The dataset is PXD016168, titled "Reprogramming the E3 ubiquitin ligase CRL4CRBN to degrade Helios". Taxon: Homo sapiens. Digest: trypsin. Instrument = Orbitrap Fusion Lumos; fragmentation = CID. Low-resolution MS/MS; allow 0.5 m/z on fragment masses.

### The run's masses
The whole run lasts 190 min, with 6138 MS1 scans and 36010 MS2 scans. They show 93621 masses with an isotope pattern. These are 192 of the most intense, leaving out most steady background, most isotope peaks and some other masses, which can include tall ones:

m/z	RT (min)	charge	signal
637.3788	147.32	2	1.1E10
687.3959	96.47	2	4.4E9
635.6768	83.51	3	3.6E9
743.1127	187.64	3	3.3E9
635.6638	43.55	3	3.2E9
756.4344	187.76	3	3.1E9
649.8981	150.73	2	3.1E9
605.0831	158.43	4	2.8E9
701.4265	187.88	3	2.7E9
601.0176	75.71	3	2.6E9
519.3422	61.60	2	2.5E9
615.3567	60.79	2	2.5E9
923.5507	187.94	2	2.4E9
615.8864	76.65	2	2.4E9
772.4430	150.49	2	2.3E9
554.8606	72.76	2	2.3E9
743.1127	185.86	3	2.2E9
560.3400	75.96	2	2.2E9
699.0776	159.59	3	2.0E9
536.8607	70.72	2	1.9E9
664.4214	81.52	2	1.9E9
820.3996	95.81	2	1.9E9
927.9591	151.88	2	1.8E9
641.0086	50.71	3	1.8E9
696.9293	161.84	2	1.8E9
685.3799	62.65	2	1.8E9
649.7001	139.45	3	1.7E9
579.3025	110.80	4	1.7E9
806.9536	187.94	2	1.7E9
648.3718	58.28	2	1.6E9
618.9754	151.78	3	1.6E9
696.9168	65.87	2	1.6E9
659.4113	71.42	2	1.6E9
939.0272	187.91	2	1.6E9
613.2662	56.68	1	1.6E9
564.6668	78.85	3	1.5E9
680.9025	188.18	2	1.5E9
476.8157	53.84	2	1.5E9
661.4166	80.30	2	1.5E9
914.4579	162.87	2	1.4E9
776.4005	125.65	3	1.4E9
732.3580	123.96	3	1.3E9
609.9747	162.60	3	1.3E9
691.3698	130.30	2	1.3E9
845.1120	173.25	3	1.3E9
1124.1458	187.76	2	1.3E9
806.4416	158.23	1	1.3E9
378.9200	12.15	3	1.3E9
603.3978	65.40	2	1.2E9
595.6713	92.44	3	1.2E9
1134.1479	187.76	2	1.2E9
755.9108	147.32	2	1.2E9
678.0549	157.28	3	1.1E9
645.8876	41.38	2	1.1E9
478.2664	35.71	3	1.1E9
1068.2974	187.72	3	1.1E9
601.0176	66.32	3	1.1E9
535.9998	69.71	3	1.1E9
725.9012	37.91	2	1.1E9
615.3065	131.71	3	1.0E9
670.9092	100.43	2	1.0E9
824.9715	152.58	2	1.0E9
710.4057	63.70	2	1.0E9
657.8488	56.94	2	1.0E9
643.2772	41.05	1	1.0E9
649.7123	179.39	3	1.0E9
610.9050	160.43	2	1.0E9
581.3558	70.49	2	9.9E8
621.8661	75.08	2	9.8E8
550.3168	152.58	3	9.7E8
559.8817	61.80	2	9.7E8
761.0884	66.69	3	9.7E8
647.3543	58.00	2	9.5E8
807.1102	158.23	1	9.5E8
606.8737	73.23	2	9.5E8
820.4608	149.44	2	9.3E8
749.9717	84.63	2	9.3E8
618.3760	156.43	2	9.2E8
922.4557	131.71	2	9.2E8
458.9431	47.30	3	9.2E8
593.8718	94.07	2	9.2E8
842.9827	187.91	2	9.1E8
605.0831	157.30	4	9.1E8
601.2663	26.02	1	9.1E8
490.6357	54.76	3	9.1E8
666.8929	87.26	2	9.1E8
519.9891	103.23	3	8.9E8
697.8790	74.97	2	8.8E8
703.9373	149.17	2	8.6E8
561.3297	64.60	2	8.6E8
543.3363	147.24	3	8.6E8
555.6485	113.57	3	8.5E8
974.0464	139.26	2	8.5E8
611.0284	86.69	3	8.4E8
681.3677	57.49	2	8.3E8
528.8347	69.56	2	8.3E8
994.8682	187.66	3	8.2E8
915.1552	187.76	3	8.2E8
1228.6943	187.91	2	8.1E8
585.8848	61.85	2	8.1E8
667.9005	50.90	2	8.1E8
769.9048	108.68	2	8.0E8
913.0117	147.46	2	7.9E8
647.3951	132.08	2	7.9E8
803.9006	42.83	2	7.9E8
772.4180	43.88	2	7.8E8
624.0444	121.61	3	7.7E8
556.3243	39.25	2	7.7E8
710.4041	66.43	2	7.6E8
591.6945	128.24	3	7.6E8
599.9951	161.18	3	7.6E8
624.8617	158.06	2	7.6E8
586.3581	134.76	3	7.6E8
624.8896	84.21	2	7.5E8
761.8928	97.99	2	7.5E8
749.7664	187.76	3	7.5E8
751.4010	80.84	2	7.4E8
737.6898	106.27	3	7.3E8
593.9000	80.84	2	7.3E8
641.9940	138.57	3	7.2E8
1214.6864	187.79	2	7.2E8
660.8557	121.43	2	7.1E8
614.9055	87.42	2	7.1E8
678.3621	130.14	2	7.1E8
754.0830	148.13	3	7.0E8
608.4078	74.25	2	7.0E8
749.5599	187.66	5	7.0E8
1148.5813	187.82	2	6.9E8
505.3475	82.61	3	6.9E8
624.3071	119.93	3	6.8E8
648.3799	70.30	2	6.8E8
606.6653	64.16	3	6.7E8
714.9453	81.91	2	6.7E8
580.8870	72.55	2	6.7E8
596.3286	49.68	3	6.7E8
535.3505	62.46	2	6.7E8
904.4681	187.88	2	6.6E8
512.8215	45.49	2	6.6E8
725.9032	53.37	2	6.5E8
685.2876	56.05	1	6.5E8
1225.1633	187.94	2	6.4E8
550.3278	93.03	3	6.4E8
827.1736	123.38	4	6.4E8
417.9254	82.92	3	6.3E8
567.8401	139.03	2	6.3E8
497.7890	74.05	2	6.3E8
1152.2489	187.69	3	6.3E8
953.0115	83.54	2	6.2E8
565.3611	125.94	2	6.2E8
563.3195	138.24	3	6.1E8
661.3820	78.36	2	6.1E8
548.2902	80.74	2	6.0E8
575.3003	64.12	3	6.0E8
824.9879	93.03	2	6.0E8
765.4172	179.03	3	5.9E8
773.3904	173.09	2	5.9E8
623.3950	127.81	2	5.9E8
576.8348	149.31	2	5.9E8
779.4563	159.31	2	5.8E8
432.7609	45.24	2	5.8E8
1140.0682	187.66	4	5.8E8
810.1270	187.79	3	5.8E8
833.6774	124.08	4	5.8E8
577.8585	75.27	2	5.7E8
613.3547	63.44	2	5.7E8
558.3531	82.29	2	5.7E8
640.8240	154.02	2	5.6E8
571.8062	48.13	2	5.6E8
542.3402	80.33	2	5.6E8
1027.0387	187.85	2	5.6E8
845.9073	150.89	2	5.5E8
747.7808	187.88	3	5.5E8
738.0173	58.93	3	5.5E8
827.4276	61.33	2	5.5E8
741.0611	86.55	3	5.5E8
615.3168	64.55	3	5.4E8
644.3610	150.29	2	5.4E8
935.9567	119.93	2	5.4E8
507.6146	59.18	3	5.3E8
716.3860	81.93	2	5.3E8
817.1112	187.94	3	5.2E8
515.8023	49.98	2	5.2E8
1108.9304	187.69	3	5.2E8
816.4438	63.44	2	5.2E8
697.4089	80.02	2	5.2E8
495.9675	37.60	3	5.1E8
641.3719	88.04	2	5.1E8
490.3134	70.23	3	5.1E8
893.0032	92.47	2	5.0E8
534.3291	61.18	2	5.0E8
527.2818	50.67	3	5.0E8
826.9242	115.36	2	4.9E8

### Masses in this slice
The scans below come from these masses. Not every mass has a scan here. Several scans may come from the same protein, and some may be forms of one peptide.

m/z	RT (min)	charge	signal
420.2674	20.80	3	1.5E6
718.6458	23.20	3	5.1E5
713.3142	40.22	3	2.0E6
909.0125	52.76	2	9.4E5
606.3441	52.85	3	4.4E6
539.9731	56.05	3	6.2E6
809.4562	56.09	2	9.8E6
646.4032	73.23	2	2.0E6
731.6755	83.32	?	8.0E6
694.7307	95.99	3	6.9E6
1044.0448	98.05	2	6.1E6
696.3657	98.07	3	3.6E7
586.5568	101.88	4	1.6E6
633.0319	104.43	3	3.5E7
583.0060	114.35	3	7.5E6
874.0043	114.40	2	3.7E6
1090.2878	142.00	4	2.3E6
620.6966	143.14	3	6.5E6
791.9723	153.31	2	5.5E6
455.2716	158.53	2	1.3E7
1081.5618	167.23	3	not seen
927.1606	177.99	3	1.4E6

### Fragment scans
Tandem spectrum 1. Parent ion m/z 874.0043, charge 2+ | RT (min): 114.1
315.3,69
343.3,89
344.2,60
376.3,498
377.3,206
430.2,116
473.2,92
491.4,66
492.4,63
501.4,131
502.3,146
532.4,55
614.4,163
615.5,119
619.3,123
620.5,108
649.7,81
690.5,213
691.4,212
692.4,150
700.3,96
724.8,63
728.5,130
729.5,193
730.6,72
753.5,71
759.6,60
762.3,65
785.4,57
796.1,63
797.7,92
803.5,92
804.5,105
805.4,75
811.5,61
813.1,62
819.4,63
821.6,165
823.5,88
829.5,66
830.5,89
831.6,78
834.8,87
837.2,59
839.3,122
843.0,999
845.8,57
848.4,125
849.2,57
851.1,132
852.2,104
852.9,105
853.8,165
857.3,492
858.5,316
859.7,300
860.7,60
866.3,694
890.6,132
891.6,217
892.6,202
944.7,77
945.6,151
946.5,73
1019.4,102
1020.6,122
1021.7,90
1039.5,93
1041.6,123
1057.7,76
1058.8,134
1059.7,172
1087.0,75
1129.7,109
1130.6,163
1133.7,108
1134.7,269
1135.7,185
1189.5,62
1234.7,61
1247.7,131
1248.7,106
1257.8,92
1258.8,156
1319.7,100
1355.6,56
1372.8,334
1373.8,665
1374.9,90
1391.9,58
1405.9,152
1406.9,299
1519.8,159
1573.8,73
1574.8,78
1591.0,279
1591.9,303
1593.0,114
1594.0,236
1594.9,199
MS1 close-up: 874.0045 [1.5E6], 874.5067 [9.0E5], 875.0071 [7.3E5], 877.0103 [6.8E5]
Interpretation: [TMT6plex]-LSALNESLAQDK[TMT6plex]
Certainty: 0.99
Assigned peaks: 376.3 -> y1 | 491.4 -> y2 | 619.3 -> y3 | 690.5 -> y4 | 803.5 -> y5 | 890.6 -> y6 | 1019.4 -> y7 | 1133.7 -> y8 | 343.3 -> b1 | 430.2 -> b2 | 501.4 -> b3 | 614.4 -> b4 | 728.5 -> b5 | 857.3 -> b6 | 944.7 -> b7 | 1057.7 -> b8 | 785.4 -> y5-H2O | 1039.5 -> b8-H2O | 315.3 -> a1 | 700.3 -> a5 | 829.5 -> a6 | 473.2 -> a3 or y2-H2O | 858.5 -> b6 isotope

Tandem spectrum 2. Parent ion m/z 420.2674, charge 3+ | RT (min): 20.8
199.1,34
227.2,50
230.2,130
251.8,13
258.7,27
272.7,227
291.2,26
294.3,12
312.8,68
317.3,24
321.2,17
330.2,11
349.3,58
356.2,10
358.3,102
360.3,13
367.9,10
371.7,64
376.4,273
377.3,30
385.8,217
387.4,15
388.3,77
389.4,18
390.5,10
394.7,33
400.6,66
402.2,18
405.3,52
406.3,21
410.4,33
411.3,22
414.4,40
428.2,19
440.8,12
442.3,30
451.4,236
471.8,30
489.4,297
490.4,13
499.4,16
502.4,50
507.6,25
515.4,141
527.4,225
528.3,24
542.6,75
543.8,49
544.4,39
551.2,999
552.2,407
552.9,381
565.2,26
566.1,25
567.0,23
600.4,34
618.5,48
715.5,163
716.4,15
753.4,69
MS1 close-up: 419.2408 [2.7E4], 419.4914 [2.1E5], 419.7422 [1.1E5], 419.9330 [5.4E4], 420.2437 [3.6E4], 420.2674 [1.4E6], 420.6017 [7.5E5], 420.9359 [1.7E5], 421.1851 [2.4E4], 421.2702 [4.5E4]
Interpretation: [TMT6plex]-SARPELK[TMT6plex]
Certainty: 0.99
Assigned peaks: 376.4 -> y1 | 489.4 -> y2 | 618.5 -> y3 | 715.5 -> y4 | 358.3 -> y4 2+ | 317.3 -> b1 | 388.3 -> b2 | 544.4 -> b3 | 272.7 -> b3 2+ | 385.8 -> b5 2+ | 442.3 -> b6 2+ | 600.4 -> y3-H2O | 527.4 -> b3-NH3 | 377.3 -> y1 isotope | 389.4 -> b2 isotope | 490.4 -> y2 isotope | 528.3 -> b3-NH3 isotope | 716.4 -> y4 isotope

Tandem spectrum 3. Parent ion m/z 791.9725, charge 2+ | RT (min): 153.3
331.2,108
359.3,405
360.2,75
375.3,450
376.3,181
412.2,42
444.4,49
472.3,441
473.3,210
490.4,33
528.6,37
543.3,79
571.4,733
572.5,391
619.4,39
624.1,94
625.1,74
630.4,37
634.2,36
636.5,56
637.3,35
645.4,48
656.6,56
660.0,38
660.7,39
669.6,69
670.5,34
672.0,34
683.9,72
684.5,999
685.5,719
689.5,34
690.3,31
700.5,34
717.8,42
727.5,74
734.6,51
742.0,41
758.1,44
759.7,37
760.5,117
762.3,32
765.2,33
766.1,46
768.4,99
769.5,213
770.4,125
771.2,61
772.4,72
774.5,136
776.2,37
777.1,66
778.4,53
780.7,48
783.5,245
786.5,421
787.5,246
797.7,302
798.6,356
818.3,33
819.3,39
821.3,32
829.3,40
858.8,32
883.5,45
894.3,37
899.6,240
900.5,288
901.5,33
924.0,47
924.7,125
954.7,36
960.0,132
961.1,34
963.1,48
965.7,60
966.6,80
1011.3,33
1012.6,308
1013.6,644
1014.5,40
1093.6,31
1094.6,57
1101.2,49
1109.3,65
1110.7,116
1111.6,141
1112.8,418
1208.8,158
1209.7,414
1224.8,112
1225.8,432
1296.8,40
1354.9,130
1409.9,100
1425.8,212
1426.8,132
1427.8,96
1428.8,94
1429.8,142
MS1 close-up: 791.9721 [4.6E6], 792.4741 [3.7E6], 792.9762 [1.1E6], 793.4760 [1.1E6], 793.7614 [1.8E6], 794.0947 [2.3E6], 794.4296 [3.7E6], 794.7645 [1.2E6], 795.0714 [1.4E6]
Interpretation: [TMT6plex]-ELVLLPAGADSLR
Certainty: 0.99
Assigned peaks: 375.3 -> y3 | 490.4 -> y4 | 689.5 -> y7 | 786.5 -> y8 | 899.6 -> y9 | 1012.6 -> y10 | 1111.6 -> y11 | 1224.8 -> y12 | 359.3 -> b1 | 472.3 -> b2 | 571.4 -> b3 | 684.5 -> b4 | 797.7 -> b5 | 965.7 -> b7 | 1208.8 -> b10 | 768.4 -> y8-H2O | 769.5 -> y8-NH3 | 331.2 -> a1 | 444.4 -> a2 | 656.6 -> a4 | 360.2 -> b1 isotope | 770.4 -> y8-NH3 isotope | 787.5 -> y8 isotope

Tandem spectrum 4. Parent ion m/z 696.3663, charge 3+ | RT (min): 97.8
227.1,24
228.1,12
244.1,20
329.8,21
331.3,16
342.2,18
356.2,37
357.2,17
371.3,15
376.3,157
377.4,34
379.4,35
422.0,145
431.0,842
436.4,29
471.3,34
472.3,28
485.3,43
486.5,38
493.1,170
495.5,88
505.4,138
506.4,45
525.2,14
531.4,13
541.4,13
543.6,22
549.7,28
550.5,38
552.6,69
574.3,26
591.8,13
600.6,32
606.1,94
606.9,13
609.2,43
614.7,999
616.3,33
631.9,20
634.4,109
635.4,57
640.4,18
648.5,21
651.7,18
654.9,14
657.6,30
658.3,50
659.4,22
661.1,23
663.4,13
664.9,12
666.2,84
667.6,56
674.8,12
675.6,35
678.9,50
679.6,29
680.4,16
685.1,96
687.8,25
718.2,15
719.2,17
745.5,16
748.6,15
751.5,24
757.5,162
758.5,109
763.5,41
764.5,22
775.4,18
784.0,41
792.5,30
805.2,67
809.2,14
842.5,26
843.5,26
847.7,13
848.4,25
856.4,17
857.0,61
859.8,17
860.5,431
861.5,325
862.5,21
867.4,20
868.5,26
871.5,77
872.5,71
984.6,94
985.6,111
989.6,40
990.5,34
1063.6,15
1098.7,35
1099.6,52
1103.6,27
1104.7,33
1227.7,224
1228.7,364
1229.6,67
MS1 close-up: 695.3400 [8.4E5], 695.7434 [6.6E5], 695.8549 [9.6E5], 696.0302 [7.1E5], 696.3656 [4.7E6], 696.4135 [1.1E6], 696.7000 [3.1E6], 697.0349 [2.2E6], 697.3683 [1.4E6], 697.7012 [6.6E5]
Interpretation: [TMT6plex]-NQWVNLNEPEEEK[TMT6plex]
Certainty: 0.99
Assigned peaks: 376.3 -> y1 | 505.4 -> y2 | 634.4 -> y3 | 763.5 -> y4 | 860.5 -> y5 | 431.0 -> y5 2+ | 989.6 -> y6 | 495.5 -> y6 2+ | 1103.6 -> y7 | 666.2 -> y9 2+ | 658.3 -> b3 | 757.5 -> b4 | 871.5 -> b5 | 984.6 -> b6 | 493.1 -> b6 2+ | 1098.7 -> b7 | 1227.7 -> b8 | 614.7 -> b8 2+ | 842.5 -> y5-H2O | 377.4 -> y1 isotope | 506.4 -> y2 isotope | 635.4 -> y3 isotope | 659.4 -> b3 isotope | 764.5 -> y4 isotope

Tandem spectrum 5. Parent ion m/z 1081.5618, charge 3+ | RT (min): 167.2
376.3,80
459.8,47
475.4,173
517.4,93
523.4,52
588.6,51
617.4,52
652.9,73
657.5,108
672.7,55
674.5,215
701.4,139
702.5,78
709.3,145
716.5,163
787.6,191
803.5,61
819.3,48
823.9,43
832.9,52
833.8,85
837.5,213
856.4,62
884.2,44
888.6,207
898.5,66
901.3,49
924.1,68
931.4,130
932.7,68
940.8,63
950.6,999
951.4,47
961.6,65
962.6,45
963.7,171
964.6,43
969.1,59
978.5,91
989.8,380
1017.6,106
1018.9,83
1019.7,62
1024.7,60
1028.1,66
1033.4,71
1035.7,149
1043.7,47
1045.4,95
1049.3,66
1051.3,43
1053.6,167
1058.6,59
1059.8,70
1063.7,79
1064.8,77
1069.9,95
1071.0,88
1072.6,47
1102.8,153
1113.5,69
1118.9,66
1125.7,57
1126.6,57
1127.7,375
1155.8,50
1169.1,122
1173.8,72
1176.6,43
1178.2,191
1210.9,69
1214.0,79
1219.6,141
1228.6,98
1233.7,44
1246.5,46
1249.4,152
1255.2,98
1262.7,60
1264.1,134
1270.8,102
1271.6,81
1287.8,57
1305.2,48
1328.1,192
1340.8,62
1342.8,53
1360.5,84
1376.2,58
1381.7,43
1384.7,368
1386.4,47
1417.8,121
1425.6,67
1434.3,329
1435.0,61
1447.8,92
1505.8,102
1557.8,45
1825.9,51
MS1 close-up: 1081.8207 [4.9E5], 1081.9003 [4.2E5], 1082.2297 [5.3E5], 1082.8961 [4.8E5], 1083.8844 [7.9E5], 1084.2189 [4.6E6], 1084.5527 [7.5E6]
Interpretation: [TMT6plex]-K[TMT6plex]TDDDAEAIC[Carbamidomethyl]SMC[Carbamidomethyl]NALTTAQIVK[TMT6plex]
Certainty: 0.99
Assigned peaks: 376.3 -> y1 | 475.4 -> y2 | 588.6 -> y3 | 716.5 -> y4 | 787.6 -> y5 | 888.6 -> y6 | 989.8 -> y7 | 1102.8 -> y8 | 1173.8 -> y9 | 1447.8 -> y11 | 833.8 -> y13 2+ | 1825.9 -> y14 | 803.5 -> b3 | 459.8 -> b4 2+ | 517.4 -> b5 2+ | 1233.7 -> b7 | 617.4 -> b7 2+ | 652.9 -> b8 2+ | 1417.8 -> b9 | 709.3 -> b9 2+ | 832.9 -> b11 2+ | 898.5 -> b12 2+ | 978.5 -> b13 2+ | 1035.7 -> b14 2+ | 1127.7 -> b16 2+ | 1178.2 -> b17 2+ | 1228.6 -> b18 2+ | 1264.1 -> b19 2+ | 1328.1 -> b20 2+ | 1384.7 -> b21 2+ | 1434.3 -> b22 2+ | 1155.8 -> y9-H2O | 1270.8 -> y10-NH3 | 1169.1 -> b17-H2O 2+ | 1219.6 -> b18-H2O 2+ | 1255.2 -> b19-H2O 2+

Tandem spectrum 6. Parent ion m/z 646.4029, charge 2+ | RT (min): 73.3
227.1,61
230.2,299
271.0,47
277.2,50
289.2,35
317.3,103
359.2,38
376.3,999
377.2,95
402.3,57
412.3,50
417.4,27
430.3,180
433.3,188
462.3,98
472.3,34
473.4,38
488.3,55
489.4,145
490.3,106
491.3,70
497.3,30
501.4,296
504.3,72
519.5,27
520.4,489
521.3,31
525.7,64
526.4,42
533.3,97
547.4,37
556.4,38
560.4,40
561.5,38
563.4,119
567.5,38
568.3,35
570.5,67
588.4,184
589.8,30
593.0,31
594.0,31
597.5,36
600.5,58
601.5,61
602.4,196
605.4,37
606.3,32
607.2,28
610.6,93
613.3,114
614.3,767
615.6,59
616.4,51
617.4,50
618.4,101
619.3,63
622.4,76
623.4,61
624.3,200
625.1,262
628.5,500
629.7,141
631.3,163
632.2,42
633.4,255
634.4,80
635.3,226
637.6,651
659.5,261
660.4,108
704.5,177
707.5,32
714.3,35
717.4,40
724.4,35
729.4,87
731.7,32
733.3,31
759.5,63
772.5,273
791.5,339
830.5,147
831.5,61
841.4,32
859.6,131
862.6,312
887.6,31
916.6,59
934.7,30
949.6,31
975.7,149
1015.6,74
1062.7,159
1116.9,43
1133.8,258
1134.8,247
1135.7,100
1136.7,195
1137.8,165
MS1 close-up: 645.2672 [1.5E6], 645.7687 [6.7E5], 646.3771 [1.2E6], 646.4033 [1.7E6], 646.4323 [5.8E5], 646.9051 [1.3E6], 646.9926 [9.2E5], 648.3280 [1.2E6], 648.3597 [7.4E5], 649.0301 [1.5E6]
Interpretation: [TMT6plex]-SLASAISGK[TMT6plex]
Certainty: 0.99
Assigned peaks: 376.3 -> y1 | 433.3 -> y2 | 520.4 -> y3 | 633.4 -> y4 | 704.5 -> y5 | 791.5 -> y6 | 862.6 -> y7 | 975.7 -> y8 | 317.3 -> b1 | 430.3 -> b2 | 501.4 -> b3 | 588.4 -> b4 | 659.5 -> b5 | 772.5 -> b6 | 859.6 -> b7 | 916.6 -> b8 | 359.2 -> y1-NH3 | 412.3 -> b2-H2O | 841.4 -> b7-H2O | 289.2 -> a1 | 402.3 -> a2 | 473.4 -> a3 | 560.4 -> a4 | 637.6 -> precursor-H2O 2+ | 377.2 -> y1 isotope | 521.3 -> y3 isotope | 634.4 -> y4 isotope | 660.4 -> b5 isotope

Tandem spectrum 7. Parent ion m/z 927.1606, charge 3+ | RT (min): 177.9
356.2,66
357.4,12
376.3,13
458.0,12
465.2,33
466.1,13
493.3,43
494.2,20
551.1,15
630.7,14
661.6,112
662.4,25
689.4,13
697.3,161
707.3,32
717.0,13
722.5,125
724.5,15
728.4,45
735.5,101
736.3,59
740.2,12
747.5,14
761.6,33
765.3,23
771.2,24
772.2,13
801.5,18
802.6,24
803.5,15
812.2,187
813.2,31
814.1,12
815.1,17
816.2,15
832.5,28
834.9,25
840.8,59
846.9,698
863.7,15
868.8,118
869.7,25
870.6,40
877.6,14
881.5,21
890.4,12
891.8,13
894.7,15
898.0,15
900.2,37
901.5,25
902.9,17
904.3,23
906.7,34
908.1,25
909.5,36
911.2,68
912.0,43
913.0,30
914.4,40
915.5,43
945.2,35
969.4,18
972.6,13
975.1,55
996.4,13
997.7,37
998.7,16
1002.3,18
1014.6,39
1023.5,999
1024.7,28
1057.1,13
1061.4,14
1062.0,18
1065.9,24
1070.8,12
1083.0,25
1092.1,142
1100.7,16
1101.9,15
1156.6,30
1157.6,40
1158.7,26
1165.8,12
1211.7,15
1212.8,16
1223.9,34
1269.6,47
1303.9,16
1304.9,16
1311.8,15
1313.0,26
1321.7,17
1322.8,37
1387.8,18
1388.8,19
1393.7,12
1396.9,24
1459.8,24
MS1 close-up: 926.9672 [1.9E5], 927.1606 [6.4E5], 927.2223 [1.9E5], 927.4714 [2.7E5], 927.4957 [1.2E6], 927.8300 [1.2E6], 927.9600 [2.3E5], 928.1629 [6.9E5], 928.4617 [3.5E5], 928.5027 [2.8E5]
Interpretation: unassigned

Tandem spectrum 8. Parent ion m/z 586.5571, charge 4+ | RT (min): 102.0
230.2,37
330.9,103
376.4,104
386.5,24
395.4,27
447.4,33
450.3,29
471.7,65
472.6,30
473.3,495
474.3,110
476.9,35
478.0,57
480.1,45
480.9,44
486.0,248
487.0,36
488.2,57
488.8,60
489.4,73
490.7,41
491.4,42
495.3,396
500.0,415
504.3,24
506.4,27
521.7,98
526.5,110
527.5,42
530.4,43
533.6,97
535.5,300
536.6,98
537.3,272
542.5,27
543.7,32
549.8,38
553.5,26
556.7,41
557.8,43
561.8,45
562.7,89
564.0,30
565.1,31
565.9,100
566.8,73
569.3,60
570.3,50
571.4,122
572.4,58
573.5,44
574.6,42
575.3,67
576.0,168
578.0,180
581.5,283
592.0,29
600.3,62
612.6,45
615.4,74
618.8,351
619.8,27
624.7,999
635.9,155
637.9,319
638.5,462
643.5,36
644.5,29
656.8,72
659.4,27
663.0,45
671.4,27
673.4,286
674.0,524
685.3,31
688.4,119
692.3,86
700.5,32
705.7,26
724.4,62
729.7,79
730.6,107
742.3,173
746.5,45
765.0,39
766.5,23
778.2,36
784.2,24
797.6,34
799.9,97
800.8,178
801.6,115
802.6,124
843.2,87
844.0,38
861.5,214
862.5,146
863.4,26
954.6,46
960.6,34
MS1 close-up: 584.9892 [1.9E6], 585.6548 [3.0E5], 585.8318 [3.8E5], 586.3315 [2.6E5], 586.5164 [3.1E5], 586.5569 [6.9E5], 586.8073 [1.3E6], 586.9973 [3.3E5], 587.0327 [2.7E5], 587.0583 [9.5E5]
Interpretation: [TMT6plex]-QDWSDHAIWWEQK[TMT6plex]R
Certainty: 0.99
Assigned peaks: 330.9 -> y3 2+ | 581.5 -> y6 2+ | 637.9 -> y7 2+ | 673.4 -> y8 2+ | 742.3 -> y9 2+ | 495.3 -> y9 3+ | 799.9 -> y10 2+ | 533.6 -> y10 3+ | 843.2 -> y11 2+ | 624.7 -> y12 3+ | 473.3 -> b2 | 659.4 -> b3 | 746.5 -> b4 | 861.5 -> b5 | 500.0 -> b6 2+ | 535.5 -> b7 2+ | 526.5 -> b7-H2O 2+ | 474.3 -> b2 isotope | 862.5 -> b5 isotope

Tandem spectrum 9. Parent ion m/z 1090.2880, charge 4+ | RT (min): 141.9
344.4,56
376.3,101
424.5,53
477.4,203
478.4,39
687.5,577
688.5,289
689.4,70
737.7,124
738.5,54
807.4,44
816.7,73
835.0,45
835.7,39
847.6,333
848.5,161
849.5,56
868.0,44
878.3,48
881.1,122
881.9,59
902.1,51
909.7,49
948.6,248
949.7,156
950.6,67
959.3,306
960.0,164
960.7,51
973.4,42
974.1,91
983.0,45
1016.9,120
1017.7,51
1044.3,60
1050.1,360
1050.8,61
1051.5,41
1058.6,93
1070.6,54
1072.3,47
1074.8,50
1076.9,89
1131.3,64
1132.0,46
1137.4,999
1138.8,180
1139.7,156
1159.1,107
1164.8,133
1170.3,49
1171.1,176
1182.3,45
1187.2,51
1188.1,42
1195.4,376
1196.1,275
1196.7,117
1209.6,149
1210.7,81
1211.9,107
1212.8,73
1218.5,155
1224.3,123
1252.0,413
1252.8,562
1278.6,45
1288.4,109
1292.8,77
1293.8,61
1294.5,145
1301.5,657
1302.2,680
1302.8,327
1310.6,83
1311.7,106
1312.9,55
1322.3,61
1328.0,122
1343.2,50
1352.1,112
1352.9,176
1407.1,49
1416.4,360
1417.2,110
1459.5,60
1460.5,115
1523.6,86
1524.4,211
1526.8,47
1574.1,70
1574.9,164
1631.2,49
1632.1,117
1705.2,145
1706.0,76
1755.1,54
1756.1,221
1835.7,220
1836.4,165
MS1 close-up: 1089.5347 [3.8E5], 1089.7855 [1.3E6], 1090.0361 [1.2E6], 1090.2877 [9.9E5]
Interpretation: [TMT6plex]-QC[Carbamidomethyl]GLQ[Deamidated]ADREADGTEGVDEDIIVTQSQTNFTC[Carbamidomethyl]PITK[TMT6plex] via the M+2 peak
Certainty: 0.50
Alternatives: [TMT6plex]-Q[Deamidated]C[Carbamidomethyl]GLQADREADGTEGVDEDIIVTQSQTNFTC[Carbamidomethyl]PITK[TMT6plex] via the M+2 peak, probability 0.35
Assigned peaks (top candidate): 376.3 -> y1 | 477.4 -> y2 | 687.5 -> y4 | 344.4 -> y4 2+ | 847.6 -> y5 | 424.5 -> y5 2+ | 948.6 -> y6 | 1209.6 -> y8 | 1310.6 -> y9 | 1755.1 -> y13 | 959.3 -> b16 2+ | 1016.9 -> b17 2+ | 1195.4 -> b20 2+ | 1252.0 -> b21 2+ | 1301.5 -> b22 2+ | 1352.1 -> b23 2+ | 1416.4 -> b24 2+ | 1523.6 -> b26 2+ | 1705.2 -> b29 2+ | 1835.7 -> b31 2+ | 1343.2 -> b23-H2O 2+ | 478.4 -> y2 isotope | 848.5 -> y5 isotope | 949.7 -> y6 isotope | 1210.7 -> y8 isotope

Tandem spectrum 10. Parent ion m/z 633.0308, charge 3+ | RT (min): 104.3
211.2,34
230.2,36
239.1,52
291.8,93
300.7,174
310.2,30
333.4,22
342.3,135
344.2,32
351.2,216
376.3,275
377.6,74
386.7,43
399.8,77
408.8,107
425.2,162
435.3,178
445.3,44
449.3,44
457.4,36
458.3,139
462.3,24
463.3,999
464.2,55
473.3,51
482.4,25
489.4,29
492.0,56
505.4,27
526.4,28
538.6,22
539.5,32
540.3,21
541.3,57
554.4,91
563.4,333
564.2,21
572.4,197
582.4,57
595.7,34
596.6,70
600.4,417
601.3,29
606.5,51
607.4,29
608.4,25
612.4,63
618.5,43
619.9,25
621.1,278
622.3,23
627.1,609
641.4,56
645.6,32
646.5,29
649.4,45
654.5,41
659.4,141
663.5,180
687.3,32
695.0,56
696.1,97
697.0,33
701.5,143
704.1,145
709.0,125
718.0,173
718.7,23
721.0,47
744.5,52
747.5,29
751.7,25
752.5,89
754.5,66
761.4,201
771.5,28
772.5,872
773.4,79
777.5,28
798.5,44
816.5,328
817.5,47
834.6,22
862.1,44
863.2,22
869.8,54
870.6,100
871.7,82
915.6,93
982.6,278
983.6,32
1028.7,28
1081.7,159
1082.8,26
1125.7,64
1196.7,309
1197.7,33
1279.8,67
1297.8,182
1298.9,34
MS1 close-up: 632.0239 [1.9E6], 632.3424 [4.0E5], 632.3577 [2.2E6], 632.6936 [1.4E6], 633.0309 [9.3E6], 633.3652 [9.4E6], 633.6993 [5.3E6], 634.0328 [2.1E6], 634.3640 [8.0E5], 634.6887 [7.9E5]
Interpretation: [TMT6plex]-NLDSLPLVDTHSK[TMT6plex]
Certainty: 0.99
Assigned peaks: 376.3 -> y1 | 463.3 -> y2 | 600.4 -> y3 | 300.7 -> y3 2+ | 701.5 -> y4 | 351.2 -> y4 2+ | 816.5 -> y5 | 408.8 -> y5 2+ | 915.6 -> y6 | 458.3 -> y6 2+ | 1028.7 -> y7 | 1125.7 -> y8 | 563.4 -> y8 2+ | 663.5 -> y10 2+ | 721.0 -> y11 2+ | 777.5 -> y12 2+ | 344.2 -> b1 | 457.4 -> b2 | 572.4 -> b3 | 659.4 -> b4 | 772.5 -> b5 | 435.3 -> b6 2+ | 982.6 -> b7 | 1081.7 -> b8 | 541.3 -> b8 2+ | 1196.7 -> b9 | 1297.8 -> b10 | 649.4 -> b10 2+ | 718.0 -> b11 2+ | 761.4 -> b12 2+ | 445.3 -> y2-H2O | 582.4 -> y3-H2O | 798.5 -> y5-H2O | 641.4 -> b4-H2O | 754.5 -> b5-H2O | 1279.8 -> b10-H2O | 709.0 -> b11-H2O 2+ | 752.5 -> b12-H2O 2+ | 554.4 -> b3-H2O or y8-H2O 2+ | 627.1 -> precursor-H2O 3+ | 464.2 -> y2 isotope | 601.3 -> y3 isotope | 773.4 -> b5 isotope | 817.5 -> y5 isotope | 983.6 -> b7 isotope | 1082.8 -> b8 isotope | 1197.7 -> b9 isotope | 1298.9 -> b10 isotope

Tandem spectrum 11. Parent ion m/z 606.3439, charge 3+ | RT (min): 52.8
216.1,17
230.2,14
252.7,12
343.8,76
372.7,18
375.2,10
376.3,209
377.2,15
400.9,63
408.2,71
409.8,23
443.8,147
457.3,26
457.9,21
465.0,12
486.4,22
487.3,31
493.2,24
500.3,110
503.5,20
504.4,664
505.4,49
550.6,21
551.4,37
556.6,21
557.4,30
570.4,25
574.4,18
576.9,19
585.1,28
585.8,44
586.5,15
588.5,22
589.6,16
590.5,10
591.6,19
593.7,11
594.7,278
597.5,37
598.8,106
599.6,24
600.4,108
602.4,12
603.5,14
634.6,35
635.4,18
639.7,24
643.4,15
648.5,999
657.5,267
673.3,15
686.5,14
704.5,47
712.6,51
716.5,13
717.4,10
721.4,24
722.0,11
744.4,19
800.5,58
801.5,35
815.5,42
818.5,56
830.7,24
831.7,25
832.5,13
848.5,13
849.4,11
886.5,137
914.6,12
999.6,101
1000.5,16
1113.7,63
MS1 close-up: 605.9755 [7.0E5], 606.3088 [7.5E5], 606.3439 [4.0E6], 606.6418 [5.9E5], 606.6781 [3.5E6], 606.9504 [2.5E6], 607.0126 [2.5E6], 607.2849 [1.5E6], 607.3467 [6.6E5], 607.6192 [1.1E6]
Interpretation: [TMT6plex]-QEGEAAALNTVQK[TMT6plex]
Certainty: 0.99
Assigned peaks: 376.3 -> y1 | 504.4 -> y2 | 704.5 -> y4 | 818.5 -> y5 | 409.8 -> y5 2+ | 815.5 -> b6 | 408.2 -> b6 2+ | 886.5 -> b7 | 443.8 -> b7 2+ | 999.6 -> b8 | 500.3 -> b8 2+ | 1113.7 -> b9 | 557.4 -> b9 2+ | 486.4 -> y2-H2O | 800.5 -> y5-H2O | 457.3 -> y6-H2O 2+ | 598.8 -> b10-H2O 2+ | 648.5 -> b11-H2O 2+ | 712.6 -> b12-H2O 2+ | 600.4 -> precursor-H2O 3+ | 377.2 -> y1 isotope | 505.4 -> y2 isotope | 1000.5 -> b8 isotope

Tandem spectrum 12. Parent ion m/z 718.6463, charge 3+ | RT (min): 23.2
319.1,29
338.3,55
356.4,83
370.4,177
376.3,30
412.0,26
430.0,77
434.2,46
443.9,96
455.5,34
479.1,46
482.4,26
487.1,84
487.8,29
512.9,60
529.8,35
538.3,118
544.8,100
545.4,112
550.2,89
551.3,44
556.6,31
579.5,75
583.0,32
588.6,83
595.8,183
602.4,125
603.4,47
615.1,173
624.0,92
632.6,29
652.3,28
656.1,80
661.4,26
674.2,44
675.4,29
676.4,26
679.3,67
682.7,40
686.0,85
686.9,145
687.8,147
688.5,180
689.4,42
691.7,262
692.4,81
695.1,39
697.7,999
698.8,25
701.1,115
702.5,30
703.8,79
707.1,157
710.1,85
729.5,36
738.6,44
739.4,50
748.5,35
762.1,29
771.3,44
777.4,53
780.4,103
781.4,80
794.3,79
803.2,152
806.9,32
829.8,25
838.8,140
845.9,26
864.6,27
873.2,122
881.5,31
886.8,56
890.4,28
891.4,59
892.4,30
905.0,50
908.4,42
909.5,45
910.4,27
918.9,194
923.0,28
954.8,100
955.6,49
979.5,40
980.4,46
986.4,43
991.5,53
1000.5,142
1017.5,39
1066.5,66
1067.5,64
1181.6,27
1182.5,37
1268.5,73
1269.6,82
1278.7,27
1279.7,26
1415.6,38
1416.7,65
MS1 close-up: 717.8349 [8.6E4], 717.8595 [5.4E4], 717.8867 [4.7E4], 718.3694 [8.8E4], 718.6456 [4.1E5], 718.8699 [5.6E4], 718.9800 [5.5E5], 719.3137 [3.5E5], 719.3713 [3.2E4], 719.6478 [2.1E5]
Interpretation: [TMT6plex]-GM[Oxidation]PAHFSDSAQTEAC[Carbamidomethyl]YH
Certainty: 0.99
Assigned peaks: 319.1 -> y2 | 479.1 -> y3 | 550.2 -> y4 | 679.3 -> y5 | 780.4 -> y6 | 908.4 -> y7 | 979.5 -> y8 | 1066.5 -> y9 | 1181.6 -> y10 | 1268.5 -> y11 | 1415.6 -> y12 | 434.2 -> b2 | 602.4 -> b4 | 739.4 -> b5 | 370.4 -> b5 2+ | 443.9 -> b6 2+ | 544.8 -> b8 2+ | 588.6 -> b9 2+ | 624.0 -> b10 2+ | 687.8 -> b11 2+ | 803.2 -> b13 2+ | 838.8 -> b14 2+ | 918.9 -> b15 2+ | 890.4 -> y7-H2O | 615.1 -> b10-H2O 2+ | 551.3 -> y4 isotope | 603.4 -> b4 isotope

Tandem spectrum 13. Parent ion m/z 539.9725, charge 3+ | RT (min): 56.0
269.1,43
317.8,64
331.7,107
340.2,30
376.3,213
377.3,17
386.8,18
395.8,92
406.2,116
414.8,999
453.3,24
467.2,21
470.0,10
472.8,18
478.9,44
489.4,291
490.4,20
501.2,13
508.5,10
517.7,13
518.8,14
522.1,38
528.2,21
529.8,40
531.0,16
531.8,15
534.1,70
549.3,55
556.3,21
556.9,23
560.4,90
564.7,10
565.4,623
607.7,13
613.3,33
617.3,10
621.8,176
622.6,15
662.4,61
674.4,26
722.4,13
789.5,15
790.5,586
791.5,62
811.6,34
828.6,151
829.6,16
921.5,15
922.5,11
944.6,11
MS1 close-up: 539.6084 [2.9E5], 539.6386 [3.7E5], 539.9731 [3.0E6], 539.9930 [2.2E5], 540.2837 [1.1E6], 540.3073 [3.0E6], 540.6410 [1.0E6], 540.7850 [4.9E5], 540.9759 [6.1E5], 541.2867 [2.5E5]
Interpretation: [TMT6plex]-GM[Oxidation]DLQPGNALK[TMT6plex]
Certainty: 0.99
Assigned peaks: 376.3 -> y1 | 489.4 -> y2 | 560.4 -> y3 | 674.4 -> y4 | 828.6 -> y6 | 414.8 -> y6 2+ | 478.9 -> y7 2+ | 549.3 -> b3 | 662.4 -> b4 | 331.7 -> b4 2+ | 790.5 -> b5 | 395.8 -> b5 2+ | 529.8 -> b8 2+ | 565.4 -> b9 2+ | 621.8 -> b10 2+ | 811.6 -> y6-NH3 | 556.3 -> b9-H2O 2+ | 406.2 -> a2 or y6-NH3 2+ | 534.1 -> precursor-H2O 3+ | 377.3 -> y1 isotope | 490.4 -> y2 isotope | 791.5 -> b5 isotope | 829.6 -> y6 isotope

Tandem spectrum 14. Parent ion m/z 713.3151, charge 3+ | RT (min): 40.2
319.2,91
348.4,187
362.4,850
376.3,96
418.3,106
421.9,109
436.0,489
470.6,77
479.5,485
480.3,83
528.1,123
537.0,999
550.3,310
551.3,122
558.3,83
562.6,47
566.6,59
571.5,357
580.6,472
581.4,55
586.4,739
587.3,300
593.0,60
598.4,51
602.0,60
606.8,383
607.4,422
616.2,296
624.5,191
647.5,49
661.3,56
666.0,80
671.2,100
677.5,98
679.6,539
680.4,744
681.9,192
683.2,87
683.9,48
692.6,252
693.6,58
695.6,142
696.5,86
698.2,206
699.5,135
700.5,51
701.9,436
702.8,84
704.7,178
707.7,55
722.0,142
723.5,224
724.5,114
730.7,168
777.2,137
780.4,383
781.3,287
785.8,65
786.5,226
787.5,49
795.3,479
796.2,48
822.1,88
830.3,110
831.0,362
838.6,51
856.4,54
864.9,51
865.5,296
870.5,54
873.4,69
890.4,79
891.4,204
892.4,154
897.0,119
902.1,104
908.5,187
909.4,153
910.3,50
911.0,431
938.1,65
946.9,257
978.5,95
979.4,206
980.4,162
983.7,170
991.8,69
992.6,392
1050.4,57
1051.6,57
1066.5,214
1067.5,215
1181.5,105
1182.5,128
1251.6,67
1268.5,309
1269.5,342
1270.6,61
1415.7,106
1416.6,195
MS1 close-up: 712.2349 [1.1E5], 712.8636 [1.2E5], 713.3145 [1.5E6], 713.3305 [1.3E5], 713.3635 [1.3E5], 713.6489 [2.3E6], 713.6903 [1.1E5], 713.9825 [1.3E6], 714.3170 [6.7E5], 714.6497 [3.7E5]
Compared with scan 12, this peptide measures about 15.99 Da lighter. Shared peaks include scan 12's y4, y6, y7, y8, y9, y10, y11 and y12. Moved by the same mass, divided by the ion's charge: scan 12's b2 to 418.3, b4 to 586.4, b5 to 723.5, b5 2+ to 362.4, b6 2+ to 436.0.
Interpretation: [TMT6plex]-GMPAHFSDSAQTEAC[Carbamidomethyl]YH
Certainty: 0.99
Assigned peaks: 319.2 -> y2 | 550.3 -> y4 | 780.4 -> y6 | 908.5 -> y7 | 979.4 -> y8 | 1066.5 -> y9 | 1181.5 -> y10 | 1268.5 -> y11 | 1415.7 -> y12 | 418.3 -> b2 | 586.4 -> b4 | 723.5 -> b5 | 362.4 -> b5 2+ | 870.5 -> b6 | 436.0 -> b6 2+ | 479.5 -> b7 2+ | 537.0 -> b8 2+ | 580.6 -> b9 2+ | 679.6 -> b11 2+ | 730.7 -> b12 2+ | 795.3 -> b13 2+ | 830.3 -> b14 2+ | 661.3 -> y5-H2O | 890.4 -> y7-H2O | 891.4 -> y7-NH3 | 1251.6 -> y11-NH3 | 699.5 -> y12-H2O 2+ | 571.5 -> b9-H2O 2+ | 551.3 -> y4 isotope | 587.3 -> b4 isotope | 724.5 -> b5 isotope | 980.4 -> y8 isotope

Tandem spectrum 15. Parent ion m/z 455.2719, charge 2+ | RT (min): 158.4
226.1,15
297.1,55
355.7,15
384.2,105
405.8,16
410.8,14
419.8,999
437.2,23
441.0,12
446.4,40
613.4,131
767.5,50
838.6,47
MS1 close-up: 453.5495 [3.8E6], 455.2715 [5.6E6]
Interpretation: no confident match

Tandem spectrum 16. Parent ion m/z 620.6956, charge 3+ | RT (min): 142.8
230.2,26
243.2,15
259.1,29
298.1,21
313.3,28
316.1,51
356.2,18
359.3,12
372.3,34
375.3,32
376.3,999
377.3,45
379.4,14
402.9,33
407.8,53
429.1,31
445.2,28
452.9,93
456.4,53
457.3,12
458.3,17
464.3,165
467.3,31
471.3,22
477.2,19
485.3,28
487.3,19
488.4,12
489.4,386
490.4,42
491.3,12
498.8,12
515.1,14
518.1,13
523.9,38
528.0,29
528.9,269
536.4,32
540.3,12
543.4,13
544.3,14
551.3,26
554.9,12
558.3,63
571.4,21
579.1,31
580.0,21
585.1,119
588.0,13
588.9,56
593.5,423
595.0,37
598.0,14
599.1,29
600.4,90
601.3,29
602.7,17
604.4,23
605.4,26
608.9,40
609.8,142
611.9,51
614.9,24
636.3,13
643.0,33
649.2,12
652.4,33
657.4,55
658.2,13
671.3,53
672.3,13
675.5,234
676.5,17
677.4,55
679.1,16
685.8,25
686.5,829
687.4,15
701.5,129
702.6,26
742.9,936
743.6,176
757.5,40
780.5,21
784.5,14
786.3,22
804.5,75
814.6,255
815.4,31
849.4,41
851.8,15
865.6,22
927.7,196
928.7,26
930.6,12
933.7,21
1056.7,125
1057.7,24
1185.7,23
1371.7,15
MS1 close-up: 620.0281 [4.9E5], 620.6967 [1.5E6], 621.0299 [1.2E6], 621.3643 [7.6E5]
Interpretation: [TMT6plex]-VDTGVILEEGELK[TMT6plex]
Certainty: 0.99
Assigned peaks: 376.3 -> y1 | 489.4 -> y2 | 675.5 -> y4 | 804.5 -> y5 | 402.9 -> y5 2+ | 933.7 -> y6 | 467.3 -> y6 2+ | 523.9 -> y7 2+ | 701.5 -> b5 | 814.6 -> b6 | 407.8 -> b6 2+ | 927.7 -> b7 | 464.3 -> b7 2+ | 1056.7 -> b8 | 528.9 -> b8 2+ | 1185.7 -> b9 | 593.5 -> b9 2+ | 1371.7 -> b11 | 686.5 -> b11 2+ | 742.9 -> b12 2+ | 600.4 -> y3-H2O | 657.4 -> y4-H2O | 677.4 -> b11-H2O 2+ | 377.3 -> y1 isotope | 490.4 -> y2 isotope | 601.3 -> y3-H2O isotope | 676.5 -> y4 isotope | 702.6 -> b5 isotope | 815.4 -> b6 isotope | 928.7 -> b7 isotope | 1057.7 -> b8 isotope

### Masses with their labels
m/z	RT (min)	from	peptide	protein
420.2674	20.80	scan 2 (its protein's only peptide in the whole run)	[TMT6plex]-SARPELK[TMT6plex]	JMJD6 (rests on one peptide)
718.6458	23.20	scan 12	[TMT6plex]-GM[Oxidation]PAHFSDSAQTEAC[Carbamidomethyl]YH	FERMT3
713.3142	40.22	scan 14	[TMT6plex]-GMPAHFSDSAQTEAC[Carbamidomethyl]YH	FERMT3
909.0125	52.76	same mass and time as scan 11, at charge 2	[TMT6plex]-QEGEAAALNTVQK[TMT6plex]	CROCC
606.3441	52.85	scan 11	[TMT6plex]-QEGEAAALNTVQK[TMT6plex]	CROCC
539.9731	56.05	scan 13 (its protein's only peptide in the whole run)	[TMT6plex]-GM[Oxidation]DLQPGNALK[TMT6plex]	LRRC47 (rests on one peptide)
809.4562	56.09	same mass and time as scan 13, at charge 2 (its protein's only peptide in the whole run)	[TMT6plex]-GM[Oxidation]DLQPGNALK[TMT6plex]	LRRC47 (rests on one peptide)
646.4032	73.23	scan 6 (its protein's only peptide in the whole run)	[TMT6plex]-SLASAISGK[TMT6plex]	TTLL4 (rests on one peptide)
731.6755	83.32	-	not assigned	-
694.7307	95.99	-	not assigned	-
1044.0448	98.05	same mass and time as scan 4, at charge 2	[TMT6plex]-NQWVNLNEPEEEK[TMT6plex]	SEC16A
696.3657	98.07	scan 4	[TMT6plex]-NQWVNLNEPEEEK[TMT6plex]	SEC16A
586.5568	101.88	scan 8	[TMT6plex]-QDWSDHAIWWEQK[TMT6plex]R	FERMT3
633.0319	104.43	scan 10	[TMT6plex]-NLDSLPLVDTHSK[TMT6plex]	VIM
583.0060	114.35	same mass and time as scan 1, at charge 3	[TMT6plex]-LSALNESLAQDK[TMT6plex]	CROCC (or a close relative)
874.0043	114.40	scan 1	[TMT6plex]-LSALNESLAQDK[TMT6plex]	CROCC (or a close relative)
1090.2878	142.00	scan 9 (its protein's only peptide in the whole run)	[TMT6plex]-QC[Carbamidomethyl]GLQ[Deamidated]ADREADGTEGVDEDIIVTQSQTNFTC[Carbamidomethyl]PITK[TMT6plex] via the M+2 peak (uncertain)	NSMCE2 (rests on one peptide)
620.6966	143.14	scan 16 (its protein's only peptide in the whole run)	[TMT6plex]-VDTGVILEEGELK[TMT6plex]	CPSF2 (rests on one peptide)
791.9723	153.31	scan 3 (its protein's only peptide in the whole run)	[TMT6plex]-ELVLLPAGADSLR	ENKD1 (rests on one peptide)
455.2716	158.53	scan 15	not assigned	-
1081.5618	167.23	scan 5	[TMT6plex]-K[TMT6plex]TDDDAEAIC[Carbamidomethyl]SMC[Carbamidomethyl]NALTTAQIVK[TMT6plex]	MYO5A
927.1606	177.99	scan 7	not assigned	-

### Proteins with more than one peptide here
- Scans 1 and 11: 2 peptides of Rootletin (CROCC, Q5TZA2). These scans cover residues 741-752 and 1823-1835 of its 2017 residues. 1 of the peptides could also come from a close relative.
- Scans 8, 12 and 14: 2 peptides of Fermitin family homolog 3 (FERMT3, Q86UX7). These scans cover residues 57-70 and 180-196 of its 667 residues.